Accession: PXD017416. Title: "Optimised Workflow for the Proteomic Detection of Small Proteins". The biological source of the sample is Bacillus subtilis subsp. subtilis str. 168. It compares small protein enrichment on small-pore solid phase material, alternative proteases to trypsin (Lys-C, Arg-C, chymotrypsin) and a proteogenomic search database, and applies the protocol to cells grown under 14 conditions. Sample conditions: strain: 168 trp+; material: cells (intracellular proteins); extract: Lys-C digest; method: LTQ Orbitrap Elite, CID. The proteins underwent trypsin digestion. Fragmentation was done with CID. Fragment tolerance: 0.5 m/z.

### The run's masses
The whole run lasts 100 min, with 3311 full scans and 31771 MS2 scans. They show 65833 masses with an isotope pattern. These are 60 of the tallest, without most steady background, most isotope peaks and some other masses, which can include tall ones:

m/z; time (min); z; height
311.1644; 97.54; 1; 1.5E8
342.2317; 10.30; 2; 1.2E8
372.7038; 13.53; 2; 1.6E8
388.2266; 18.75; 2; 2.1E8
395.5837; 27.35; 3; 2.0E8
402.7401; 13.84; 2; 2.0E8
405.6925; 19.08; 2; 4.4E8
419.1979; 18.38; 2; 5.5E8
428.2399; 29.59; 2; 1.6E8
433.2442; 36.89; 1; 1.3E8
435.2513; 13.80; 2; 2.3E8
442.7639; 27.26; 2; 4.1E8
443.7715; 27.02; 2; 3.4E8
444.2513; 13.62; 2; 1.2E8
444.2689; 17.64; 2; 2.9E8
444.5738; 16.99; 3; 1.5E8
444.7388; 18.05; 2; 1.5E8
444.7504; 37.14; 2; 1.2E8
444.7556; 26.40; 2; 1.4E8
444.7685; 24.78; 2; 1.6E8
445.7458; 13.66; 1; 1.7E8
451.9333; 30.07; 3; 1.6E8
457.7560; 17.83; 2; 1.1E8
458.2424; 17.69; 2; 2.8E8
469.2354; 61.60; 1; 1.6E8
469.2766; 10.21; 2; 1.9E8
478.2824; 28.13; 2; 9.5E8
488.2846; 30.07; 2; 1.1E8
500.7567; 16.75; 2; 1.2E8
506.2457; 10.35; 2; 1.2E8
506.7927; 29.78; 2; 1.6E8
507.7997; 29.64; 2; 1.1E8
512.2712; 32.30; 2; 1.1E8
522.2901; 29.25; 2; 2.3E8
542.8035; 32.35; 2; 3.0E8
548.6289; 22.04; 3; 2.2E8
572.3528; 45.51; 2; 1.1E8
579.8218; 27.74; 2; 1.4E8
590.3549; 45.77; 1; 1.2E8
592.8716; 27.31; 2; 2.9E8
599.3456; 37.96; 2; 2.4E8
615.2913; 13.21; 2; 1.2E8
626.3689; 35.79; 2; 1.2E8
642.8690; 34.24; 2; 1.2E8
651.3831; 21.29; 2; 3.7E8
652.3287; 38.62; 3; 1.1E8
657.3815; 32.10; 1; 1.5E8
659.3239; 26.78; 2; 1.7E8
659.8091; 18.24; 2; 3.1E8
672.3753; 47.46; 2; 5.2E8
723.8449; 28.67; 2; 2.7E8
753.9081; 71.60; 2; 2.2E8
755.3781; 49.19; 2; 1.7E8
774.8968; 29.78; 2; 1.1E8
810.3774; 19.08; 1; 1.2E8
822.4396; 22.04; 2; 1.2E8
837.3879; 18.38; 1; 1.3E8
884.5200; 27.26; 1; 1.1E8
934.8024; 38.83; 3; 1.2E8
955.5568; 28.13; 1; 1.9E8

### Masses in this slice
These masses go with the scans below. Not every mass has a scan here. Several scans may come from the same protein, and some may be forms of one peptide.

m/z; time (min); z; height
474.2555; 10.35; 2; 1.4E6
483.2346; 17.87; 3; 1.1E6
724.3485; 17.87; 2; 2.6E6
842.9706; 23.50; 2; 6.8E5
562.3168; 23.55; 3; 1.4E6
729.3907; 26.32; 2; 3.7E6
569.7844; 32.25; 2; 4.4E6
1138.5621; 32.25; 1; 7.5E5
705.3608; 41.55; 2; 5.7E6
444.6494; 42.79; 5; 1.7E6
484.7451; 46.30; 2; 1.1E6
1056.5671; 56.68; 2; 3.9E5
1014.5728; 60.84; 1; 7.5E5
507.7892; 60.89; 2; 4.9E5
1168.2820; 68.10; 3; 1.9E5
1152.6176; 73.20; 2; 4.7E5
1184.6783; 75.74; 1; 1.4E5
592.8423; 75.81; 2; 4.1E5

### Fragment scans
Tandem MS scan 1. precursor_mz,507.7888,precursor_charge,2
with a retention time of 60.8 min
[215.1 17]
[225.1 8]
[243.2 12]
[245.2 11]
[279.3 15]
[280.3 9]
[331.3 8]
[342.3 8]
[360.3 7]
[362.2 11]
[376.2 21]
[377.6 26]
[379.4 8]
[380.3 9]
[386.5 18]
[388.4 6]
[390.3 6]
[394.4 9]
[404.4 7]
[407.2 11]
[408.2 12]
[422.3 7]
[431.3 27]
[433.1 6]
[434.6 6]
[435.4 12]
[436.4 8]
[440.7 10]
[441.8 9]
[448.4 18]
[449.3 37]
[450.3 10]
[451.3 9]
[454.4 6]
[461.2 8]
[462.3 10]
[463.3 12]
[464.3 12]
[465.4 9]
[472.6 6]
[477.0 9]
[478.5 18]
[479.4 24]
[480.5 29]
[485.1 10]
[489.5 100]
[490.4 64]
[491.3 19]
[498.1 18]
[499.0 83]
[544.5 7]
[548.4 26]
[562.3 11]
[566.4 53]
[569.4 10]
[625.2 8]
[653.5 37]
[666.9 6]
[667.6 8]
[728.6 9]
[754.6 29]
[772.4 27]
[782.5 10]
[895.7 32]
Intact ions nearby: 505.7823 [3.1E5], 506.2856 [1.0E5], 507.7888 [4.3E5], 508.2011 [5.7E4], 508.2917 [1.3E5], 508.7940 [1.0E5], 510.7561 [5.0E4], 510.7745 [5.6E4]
Suggested sequence: EIPIISELT 99%
Protein: ATP synthase gamma chain (atpG, P37810)
What each peak is:
- 225.1: b2-H2O
- 243.2: b2
- 362.2: y3
- 431.3: y4-H2O
- 435.4: b4-H2O
- 449.3: y4
- 450.3: y4 13C
- 499.0: prec-H2O++
- 544.5: y5-H2O
- 548.4: b5-H2O
- 562.3: y5
- 566.4: b5
- 653.5: b6
- 772.4: y7
- 782.5: b7
- 895.7: b8

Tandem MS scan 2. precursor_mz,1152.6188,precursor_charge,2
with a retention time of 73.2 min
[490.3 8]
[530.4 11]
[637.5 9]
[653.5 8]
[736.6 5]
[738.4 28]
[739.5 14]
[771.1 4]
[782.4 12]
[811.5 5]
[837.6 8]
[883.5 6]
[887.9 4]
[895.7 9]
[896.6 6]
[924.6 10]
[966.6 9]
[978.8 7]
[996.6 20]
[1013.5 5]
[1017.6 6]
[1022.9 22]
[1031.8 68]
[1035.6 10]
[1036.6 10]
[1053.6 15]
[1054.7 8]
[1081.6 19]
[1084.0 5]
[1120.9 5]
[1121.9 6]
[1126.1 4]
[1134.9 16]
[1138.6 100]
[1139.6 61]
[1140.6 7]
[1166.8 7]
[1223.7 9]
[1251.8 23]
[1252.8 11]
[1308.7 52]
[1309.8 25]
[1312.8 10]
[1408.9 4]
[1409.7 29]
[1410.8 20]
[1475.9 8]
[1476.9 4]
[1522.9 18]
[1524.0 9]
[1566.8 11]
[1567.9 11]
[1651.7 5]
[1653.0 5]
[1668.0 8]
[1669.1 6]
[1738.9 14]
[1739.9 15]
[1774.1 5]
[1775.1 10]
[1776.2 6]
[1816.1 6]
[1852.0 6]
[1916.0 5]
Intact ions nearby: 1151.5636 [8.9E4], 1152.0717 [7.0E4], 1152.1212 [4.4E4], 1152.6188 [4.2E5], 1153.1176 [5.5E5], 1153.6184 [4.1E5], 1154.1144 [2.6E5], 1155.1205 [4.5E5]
Against scan 1, this peptide measures about 1289.66 Da heavier. Shared peaks include scan 1's b6, b7 and b8. Moved by the same mass: that scan's y3 to 1651.7 (y15 here), y4 to 1738.9 (y16 here), y5 to 1852.0 (y17 here).
Suggested sequence: EIPIISELTGLGDEVTFTEIK 99%
Protein: ATP synthase gamma chain (atpG, P37810)
What each peak is:
- 490.3: y4
- 637.5: y5
- 653.5: b6
- 738.4: y6
- 739.5: y6 13C
- 782.4: b7
- 837.6: y7
- 895.7: b8
- 896.6: b8 13C
- 966.6: y8
- 996.6: b9
- 1031.8: y19++
- 1035.6: b10-H2O
- 1053.6: b10
- 1054.7: b10 13C
- 1081.6: y9
- 1138.6: y10
- 1139.6: y10 13C
- 1166.8: b11
- 1223.7: b12
- 1251.8: y11
- 1252.8: y11 13C
- 1308.7: y12
- 1309.8: y12 13C
- 1409.7: y13
- 1410.8: y13 13C
- 1522.9: y14
- 1524.0: y14 13C
- 1566.8: b15
- 1567.9: b15 13C
- 1651.7: y15
- 1668.0: b16
- 1669.1: b16 13C
- 1738.9: y16
- 1739.9: y16 13C
- 1852.0: y17
- 1916.0: b18

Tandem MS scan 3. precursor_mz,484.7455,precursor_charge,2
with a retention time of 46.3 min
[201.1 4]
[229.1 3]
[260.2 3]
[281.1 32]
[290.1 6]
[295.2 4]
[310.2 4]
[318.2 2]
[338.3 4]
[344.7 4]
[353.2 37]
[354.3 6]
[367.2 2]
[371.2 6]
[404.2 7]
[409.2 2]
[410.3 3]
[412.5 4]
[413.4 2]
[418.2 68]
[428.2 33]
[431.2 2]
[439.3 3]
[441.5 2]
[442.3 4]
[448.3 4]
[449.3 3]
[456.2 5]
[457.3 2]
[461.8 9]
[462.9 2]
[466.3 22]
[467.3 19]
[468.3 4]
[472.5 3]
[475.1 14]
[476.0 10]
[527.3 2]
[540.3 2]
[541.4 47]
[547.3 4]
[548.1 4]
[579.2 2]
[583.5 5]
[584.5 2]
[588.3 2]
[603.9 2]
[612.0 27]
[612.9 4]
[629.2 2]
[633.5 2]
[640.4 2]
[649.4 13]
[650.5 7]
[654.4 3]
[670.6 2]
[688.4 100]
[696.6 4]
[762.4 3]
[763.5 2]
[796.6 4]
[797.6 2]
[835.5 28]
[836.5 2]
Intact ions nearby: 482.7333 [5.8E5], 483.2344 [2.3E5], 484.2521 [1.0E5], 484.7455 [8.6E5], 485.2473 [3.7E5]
Suggested sequence: RGDLVFFD 99%
Protein: Peptidoglycan DL-endopeptidase CwlO (cwlO, P40767)
What each peak is:
- 281.1: y2
- 418.2: b7++
- 428.2: y3
- 442.3: b4
- 527.3: y4
- 541.4: b5
- 640.4: y5
- 688.4: b6
- 835.5: b7
- 836.5: b7 13C

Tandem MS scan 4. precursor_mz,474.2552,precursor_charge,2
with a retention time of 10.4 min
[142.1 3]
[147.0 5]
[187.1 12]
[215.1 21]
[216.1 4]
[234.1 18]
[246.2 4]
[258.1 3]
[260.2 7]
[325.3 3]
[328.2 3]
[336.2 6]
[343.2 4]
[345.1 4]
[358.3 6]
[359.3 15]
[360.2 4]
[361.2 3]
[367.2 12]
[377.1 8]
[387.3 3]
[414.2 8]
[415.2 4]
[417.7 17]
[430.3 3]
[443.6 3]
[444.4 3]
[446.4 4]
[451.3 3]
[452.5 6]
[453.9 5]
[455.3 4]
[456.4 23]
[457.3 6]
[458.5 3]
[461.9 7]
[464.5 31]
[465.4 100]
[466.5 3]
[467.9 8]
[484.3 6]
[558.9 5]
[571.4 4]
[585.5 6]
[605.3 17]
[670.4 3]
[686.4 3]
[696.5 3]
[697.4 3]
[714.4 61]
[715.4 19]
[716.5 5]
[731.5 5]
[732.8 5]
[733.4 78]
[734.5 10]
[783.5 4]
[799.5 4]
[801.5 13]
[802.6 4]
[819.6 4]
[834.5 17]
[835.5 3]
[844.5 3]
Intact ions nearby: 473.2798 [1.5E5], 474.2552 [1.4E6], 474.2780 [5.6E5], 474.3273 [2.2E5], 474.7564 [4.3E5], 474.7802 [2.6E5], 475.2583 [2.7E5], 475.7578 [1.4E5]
Suggested sequence: ITQEVTEK 98%
Protein: ATP synthase gamma chain (atpG, P37810)
What each peak is:
- 187.1: a2
- 215.1: b2
- 325.3: b3-H2O
- 343.2: b3
- 359.3: y3-H2O
- 367.2: y6++
- 377.1: y3
- 417.7: y7++
- 455.3: b4-NH3
- 465.4: prec-H2O++
- 571.4: b5
- 605.3: y5
- 733.4: y6
- 734.5: y6 13C
- 801.5: b7
- 802.6: b7 13C
- 834.5: y7
- 835.5: y7 13C

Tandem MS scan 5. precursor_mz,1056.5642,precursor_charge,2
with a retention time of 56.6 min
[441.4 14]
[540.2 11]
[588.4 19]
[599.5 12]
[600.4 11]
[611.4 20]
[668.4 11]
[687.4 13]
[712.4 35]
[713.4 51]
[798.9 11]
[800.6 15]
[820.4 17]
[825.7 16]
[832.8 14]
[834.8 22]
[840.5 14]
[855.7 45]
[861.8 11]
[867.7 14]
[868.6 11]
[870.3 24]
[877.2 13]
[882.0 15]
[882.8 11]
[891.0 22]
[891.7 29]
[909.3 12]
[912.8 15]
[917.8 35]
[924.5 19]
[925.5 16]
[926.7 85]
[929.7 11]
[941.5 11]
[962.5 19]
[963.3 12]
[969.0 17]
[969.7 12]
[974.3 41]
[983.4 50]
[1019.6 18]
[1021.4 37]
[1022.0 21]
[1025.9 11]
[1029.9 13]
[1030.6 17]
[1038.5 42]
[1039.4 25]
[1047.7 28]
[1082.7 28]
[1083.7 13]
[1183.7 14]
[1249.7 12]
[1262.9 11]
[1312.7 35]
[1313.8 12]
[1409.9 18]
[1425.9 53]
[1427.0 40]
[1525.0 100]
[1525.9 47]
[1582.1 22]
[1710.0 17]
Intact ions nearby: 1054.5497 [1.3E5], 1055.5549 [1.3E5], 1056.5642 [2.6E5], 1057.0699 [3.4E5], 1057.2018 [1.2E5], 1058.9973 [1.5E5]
Suggested sequence: ARQAAITQEITEIVGGAAALE 99%
Protein: ATP synthase gamma chain (atpG, P37810)
What each peak is:
- 588.4: y7
- 611.4: b6
- 687.4: y8
- 712.4: b7
- 713.4: b13++
- 800.6: y9
- 840.5: b8
- 855.7: b17++
- 926.7: b19++
- 929.7: y10
- 941.5: a9
- 969.7: b9
- 983.4: b20++
- 1021.4: y20++
- 1030.6: y11
- 1047.7: prec-H2O++
- 1082.7: b10
- 1083.7: b10 13C
- 1183.7: b11
- 1312.7: b12
- 1313.8: b12 13C
- 1425.9: b13
- 1427.0: b13 13C
- 1525.0: b14
- 1525.9: b14 13C
- 1582.1: b15
- 1710.0: b17

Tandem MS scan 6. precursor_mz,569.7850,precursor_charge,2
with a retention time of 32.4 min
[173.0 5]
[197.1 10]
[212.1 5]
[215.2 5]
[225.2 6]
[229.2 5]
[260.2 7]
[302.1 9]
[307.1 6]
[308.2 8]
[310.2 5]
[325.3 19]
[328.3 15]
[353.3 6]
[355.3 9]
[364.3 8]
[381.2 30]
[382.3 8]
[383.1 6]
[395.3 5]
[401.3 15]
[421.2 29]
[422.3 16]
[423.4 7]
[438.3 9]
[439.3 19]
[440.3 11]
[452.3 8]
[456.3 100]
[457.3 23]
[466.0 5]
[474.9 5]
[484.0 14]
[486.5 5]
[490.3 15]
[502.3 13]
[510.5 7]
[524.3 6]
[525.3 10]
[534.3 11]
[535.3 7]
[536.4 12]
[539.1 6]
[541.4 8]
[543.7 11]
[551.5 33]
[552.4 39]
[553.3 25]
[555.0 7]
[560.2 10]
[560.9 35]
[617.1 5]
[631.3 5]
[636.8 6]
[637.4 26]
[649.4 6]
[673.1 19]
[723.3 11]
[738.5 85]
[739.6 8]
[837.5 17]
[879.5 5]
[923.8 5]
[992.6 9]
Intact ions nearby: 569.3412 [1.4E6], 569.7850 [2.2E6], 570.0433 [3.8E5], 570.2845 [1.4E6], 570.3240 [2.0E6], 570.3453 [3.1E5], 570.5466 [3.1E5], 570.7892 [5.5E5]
Against scan 2, this peptide measures about 1165.67 Da lighter. Shared peaks include that scan's y4, y5, y6 and y7. Shifted by that mass: that scan's b15 to 401.3 (b4 here), b16 to 502.3 (b5 here).
Suggested sequence: GDEVTFTEIK 99%
Protein: ATP synthase gamma chain (atpG, P37810)
What each peak is:
- 173.0: b2
- 260.2: y2
- 302.1: b3
- 401.3: b4
- 484.0: y8++
- 490.3: y4
- 502.3: b5
- 541.4: y9++
- 560.9: prec-H2O++
- 631.3: b6-H2O
- 637.4: y5
- 649.4: b6
- 738.5: y6
- 739.6: y6 13C
- 837.5: y7
- 879.5: b8
- 992.6: b9

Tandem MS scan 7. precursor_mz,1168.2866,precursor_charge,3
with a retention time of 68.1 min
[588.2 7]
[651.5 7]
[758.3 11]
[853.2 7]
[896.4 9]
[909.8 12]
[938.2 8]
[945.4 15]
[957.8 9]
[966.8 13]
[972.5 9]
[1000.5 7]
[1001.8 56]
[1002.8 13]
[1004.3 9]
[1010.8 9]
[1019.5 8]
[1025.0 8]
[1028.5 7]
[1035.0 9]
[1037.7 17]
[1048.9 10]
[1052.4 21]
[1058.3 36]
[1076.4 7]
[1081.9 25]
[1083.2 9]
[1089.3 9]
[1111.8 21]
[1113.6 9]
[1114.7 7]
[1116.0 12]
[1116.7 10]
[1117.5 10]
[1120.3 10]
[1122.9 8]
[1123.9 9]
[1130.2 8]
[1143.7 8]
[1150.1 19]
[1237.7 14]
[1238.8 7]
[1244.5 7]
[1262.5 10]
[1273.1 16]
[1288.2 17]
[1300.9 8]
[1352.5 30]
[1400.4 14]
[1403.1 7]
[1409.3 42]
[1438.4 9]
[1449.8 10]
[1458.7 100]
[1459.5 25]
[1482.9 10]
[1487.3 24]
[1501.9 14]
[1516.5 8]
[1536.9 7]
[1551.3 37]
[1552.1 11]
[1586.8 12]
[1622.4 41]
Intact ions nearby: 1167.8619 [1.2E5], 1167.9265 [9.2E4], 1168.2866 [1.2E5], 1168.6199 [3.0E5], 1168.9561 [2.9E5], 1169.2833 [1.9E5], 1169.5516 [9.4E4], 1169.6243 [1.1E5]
Suggested sequence: ELIDSLSLSYNRARQAAITQEITEIVGGAAALE 90%
Protein: ATP synthase gamma chain (atpG, P37810)
What each peak is:
- 588.2: y7
- 909.8: b16++
- 1001.8: b18++
- 1010.8: b28+++
- 1052.4: b19++
- 1058.3: b30+++
- 1081.9: b31+++ or y31-H2O+++
- 1143.7: y12
- 1352.5: b24++
- 1458.7: b26++
- 1501.9: y15
- 1551.3: b29++
- 1586.8: b30++

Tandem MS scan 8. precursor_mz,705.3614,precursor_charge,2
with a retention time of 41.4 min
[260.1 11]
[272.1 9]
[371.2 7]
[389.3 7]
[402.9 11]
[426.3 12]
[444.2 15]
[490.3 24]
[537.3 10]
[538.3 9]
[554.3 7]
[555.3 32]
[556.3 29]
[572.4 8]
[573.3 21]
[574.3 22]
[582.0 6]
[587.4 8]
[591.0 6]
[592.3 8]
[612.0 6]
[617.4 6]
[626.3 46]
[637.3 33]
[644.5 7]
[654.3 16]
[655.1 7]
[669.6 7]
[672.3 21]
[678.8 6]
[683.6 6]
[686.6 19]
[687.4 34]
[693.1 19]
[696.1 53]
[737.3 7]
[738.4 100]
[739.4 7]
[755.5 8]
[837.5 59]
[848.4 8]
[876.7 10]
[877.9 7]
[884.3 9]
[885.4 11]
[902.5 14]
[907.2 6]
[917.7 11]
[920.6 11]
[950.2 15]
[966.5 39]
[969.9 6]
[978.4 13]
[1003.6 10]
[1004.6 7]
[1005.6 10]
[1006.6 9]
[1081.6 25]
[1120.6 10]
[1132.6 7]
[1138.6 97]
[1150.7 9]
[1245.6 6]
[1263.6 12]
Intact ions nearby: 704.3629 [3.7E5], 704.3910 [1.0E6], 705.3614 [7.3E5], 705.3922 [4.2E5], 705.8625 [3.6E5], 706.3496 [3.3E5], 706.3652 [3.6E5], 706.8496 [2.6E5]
Relative to scan 6, the neutral mass is about 271.15 Da heavier. Recurring here: scan 6's y2, y4, y5, y6 and y7. Shifted by that mass: that scan's b2 to 444.2 (b5 here), b3 to 573.3 (b6 here), b4 to 672.3 (b7 here), b8 to 1150.7 (b11 here), b9 to 1263.6 (b12 here).
Suggested sequence: TGLGDEVTFTEIK 99%
Protein: ATP synthase gamma chain (atpG, P37810)
What each peak is:
- 260.1: y2
- 272.1: b3
- 371.2: y3-H2O
- 389.3: y3
- 426.3: b5-H2O
- 444.2: b5
- 490.3: y4
- 555.3: b6-H2O
- 573.3: b6
- 617.4: y11-H2O++
- 626.3: y11++
- 637.3: y5
- 654.3: b7-H2O
- 672.3: b7
- 696.1: prec-H2O++
- 738.4: y6
- 739.4: y6 13C
- 837.5: y7
- 902.5: b9-H2O
- 966.5: y8
- 1003.6: b10-H2O
- 1004.6: b10-H2O 13C
- 1081.6: y9
- 1120.6: y10-H2O
- 1132.6: b11-H2O
- 1138.6: y10
- 1150.7: b11
- 1245.6: b12-H2O
- 1263.6: b12

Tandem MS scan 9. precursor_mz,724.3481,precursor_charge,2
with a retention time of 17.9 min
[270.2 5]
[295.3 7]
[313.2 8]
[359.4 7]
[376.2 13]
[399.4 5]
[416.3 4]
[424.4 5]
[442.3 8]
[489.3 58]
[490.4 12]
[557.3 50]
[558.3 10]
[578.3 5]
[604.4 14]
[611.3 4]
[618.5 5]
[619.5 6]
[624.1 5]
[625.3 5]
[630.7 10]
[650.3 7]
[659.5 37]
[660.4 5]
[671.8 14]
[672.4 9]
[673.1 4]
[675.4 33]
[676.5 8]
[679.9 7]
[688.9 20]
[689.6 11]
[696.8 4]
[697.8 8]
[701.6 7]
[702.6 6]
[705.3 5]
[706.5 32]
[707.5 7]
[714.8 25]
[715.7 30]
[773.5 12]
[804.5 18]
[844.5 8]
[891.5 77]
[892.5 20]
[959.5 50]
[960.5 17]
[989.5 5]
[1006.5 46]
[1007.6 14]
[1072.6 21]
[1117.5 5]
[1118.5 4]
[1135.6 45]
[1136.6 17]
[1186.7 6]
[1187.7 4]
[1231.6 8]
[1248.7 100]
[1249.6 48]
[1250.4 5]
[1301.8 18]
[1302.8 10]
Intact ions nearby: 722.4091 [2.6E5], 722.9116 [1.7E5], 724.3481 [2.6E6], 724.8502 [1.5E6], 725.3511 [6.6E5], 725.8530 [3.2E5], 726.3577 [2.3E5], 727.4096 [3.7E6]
Suggested sequence: AKLEDSEADLNDK 99%
Protein: Peptidoglycan DL-endopeptidase CwlO (cwlO, P40767)
What each peak is:
- 295.3: b3-H2O
- 313.2: b3
- 376.2: y3
- 424.4: b4-H2O
- 442.3: b4
- 489.3: y4
- 490.4: y4 13C
- 557.3: b5
- 558.3: b5 13C
- 604.4: y5
- 675.4: y6
- 676.5: y6 13C
- 679.9: y12-H2O++
- 688.9: y12++
- 715.7: prec-H2O++
- 773.5: b7
- 804.5: y7
- 844.5: b8
- 891.5: y8
- 892.5: y8 13C
- 959.5: b9
- 960.5: b9 13C
- 989.5: y9-NH3
- 1006.5: y9
- 1007.6: y9 13C
- 1072.6: b10
- 1117.5: y10-H2O
- 1135.6: y10
- 1136.6: y10 13C
- 1186.7: b11
- 1187.7: b11 13C
- 1231.6: y11-NH3
- 1248.7: y11
- 1249.6: y11 13C
- 1301.8: b12
- 1302.8: b12 13C

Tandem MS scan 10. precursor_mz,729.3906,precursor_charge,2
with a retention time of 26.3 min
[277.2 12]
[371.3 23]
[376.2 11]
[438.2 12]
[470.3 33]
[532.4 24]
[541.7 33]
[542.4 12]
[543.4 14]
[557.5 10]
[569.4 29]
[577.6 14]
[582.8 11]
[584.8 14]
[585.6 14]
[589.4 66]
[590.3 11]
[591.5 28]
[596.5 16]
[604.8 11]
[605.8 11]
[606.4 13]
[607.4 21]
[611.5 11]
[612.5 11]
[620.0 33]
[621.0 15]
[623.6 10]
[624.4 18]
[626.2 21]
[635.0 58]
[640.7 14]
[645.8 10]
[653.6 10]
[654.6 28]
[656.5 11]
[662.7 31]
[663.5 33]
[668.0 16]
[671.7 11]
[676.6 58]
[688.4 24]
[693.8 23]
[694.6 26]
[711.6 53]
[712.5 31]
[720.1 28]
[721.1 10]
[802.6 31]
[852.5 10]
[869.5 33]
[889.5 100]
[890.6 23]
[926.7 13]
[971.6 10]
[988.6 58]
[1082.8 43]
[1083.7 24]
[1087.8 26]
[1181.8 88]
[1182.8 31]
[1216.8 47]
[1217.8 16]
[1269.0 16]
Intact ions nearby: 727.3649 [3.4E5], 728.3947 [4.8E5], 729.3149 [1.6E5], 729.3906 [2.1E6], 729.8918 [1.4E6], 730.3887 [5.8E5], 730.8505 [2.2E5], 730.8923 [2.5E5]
Suggested sequence: IQEVVSNVGRVSGN 99%
Protein: ATP synthase gamma chain (atpG, P37810)
What each peak is:
- 277.2: y3
- 371.3: b3
- 376.2: y4
- 470.3: b4
- 532.4: y5
- 569.4: b5
- 589.4: y6
- 590.3: y6 13C
- 591.5: b11++
- 635.0: b12++
- 656.5: b6
- 663.5: b13++
- 688.4: y7
- 802.6: y8
- 852.5: b8-NH3
- 869.5: b8
- 889.5: y9
- 890.6: y9 13C
- 926.7: b9
- 971.6: y10-NH3
- 988.6: y10
- 1082.8: b10
- 1083.7: b10 13C
- 1087.8: y11
- 1181.8: b11
- 1182.8: b11 13C
- 1216.8: y12
- 1217.8: y12 13C

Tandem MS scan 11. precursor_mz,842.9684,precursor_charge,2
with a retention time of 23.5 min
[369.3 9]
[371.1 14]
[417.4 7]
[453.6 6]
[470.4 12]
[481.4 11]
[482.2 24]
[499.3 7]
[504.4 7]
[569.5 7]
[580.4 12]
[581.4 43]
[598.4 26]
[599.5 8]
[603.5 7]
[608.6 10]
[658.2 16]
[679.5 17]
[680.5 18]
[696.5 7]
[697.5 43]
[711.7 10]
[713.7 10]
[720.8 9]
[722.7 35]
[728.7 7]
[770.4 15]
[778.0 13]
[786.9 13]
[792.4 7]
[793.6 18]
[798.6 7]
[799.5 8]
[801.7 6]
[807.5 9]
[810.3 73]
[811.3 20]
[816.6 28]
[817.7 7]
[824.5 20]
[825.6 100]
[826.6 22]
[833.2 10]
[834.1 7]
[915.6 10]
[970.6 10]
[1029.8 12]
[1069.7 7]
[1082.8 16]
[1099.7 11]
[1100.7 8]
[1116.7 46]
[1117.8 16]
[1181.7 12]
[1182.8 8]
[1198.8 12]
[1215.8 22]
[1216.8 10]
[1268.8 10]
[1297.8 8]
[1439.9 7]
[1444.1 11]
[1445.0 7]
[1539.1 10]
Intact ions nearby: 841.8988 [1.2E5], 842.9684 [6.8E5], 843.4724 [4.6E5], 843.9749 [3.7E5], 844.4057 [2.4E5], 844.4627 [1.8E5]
Relative to scan 10, this peptide measures about 227.16 Da heavier. Recurring here: that scan's b3, b4, b5, b10 and b11. Moved by the same mass: scan 10's y3 to 504.4 (y5 here), y4 to 603.5 (y6 here), y6 to 816.6 (y8 here), y7 to 915.6 (y9 here), y8 to 1029.8 (y10 here).
Suggested sequence: IQEVVSNVGRVSGNVK 99%
Protein: ATP synthase gamma chain (atpG, P37810)
What each peak is:
- 371.1: b3
- 417.4: y4
- 453.6: b4-NH3
- 470.4: b4
- 504.4: y5
- 569.5: b5
- 603.5: y6
- 608.6: y12++
- 658.2: y13++
- 713.7: y14-H2O++
- 722.7: y14++
- 770.4: b7
- 798.6: y8-H2O
- 799.5: y8-NH3
- 816.6: y8
- 817.7: y8 13C
- 915.6: y9
- 1029.8: y10
- 1082.8: b10
- 1099.7: y11-NH3
- 1100.7: y11-NH3 13C
- 1116.7: y11
- 1117.8: y11 13C
- 1181.7: b11
- 1182.8: b11 13C
- 1198.8: y12-NH3
- 1215.8: y12
- 1216.8: y12 13C
- 1268.8: b12
- 1439.9: b14
- 1444.1: y14
- 1445.0: y14 13C
- 1539.1: b15

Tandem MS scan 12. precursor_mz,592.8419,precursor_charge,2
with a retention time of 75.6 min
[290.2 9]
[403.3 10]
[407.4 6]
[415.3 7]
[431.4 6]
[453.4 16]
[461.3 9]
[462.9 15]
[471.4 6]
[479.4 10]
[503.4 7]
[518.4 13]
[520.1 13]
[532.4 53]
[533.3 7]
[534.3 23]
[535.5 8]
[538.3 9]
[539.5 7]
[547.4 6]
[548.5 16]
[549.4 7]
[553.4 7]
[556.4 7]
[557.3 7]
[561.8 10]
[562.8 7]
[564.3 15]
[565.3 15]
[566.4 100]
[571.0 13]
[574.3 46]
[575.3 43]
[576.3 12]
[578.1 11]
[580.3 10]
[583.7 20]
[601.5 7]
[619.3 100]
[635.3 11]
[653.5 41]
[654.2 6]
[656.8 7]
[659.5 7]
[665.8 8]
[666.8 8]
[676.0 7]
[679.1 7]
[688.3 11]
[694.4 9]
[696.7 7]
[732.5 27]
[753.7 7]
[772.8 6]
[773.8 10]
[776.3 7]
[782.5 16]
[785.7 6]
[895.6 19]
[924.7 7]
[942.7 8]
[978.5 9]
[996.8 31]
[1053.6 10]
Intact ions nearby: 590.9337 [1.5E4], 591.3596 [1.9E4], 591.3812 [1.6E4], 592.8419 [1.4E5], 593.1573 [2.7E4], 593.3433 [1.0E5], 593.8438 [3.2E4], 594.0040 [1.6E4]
Relative to scan 1, this peptide measures about 170.11 Da heavier. Shared peaks include scan 1's b5, b6, b7 and b8. Shifted by that mass: scan 1's y3 to 532.4 (y5 here), y4 to 619.3 (y6 here), y5 to 732.5 (y7 here), y7 to 942.7 (y9 here).
Suggested sequence: EIPIISELTGL 99%
Protein: ATP synthase gamma chain (atpG, P37810)
What each peak is:
- 290.2: y3
- 403.3: y4
- 453.4: b4
- 532.4: y5
- 533.3: y5 13C
- 548.5: b5-H2O
- 566.4: b5
- 601.5: y6-H2O
- 619.3: y6
- 653.5: b6
- 732.5: y7
- 782.5: b7
- 895.6: b8
- 924.7: y9-H2O
- 942.7: y9
- 996.8: b9
- 1053.6: b10

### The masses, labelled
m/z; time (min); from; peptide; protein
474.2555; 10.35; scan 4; ITQEVTEK; atpG
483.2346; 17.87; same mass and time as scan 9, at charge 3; AKLEDSEADLNDK; cwlO
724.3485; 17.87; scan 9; AKLEDSEADLNDK; cwlO
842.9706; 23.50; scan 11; IQEVVSNVGRVSGNVK; atpG
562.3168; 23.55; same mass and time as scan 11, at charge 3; IQEVVSNVGRVSGNVK; atpG
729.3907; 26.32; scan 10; IQEVVSNVGRVSGN; atpG
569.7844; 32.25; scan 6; GDEVTFTEIK; atpG
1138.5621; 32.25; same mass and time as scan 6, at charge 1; GDEVTFTEIK; atpG
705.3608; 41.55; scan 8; TGLGDEVTFTEIK; atpG
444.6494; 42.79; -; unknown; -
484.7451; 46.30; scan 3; RGDLVFFD; cwlO
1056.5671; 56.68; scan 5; ARQAAITQEITEIVGGAAALE; atpG
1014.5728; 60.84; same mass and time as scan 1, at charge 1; EIPIISELT; atpG
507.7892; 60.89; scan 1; EIPIISELT; atpG
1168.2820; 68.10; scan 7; ELIDSLSLSYNRARQAAITQEITEIVGGAAALE; atpG
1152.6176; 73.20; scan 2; EIPIISELTGLGDEVTFTEIK; atpG
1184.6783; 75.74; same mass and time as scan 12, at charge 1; EIPIISELTGL; atpG
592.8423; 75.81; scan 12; EIPIISELTGL; atpG

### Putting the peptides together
- Scans 1, 2, 4, 5, 6, 7, 8, 10, 11 and 12: 10 peptides of ATP synthase gamma chain (atpG, P37810). These scans cover residues 49-64, 130-150, 179-186 and 255-287 of its 287 residues.
- Scans 3 and 9: 2 peptides of Peptidoglycan DL-endopeptidase CwlO (cwlO, P40767). These scans cover residues 176-188 and 417-424 of its 473 residues.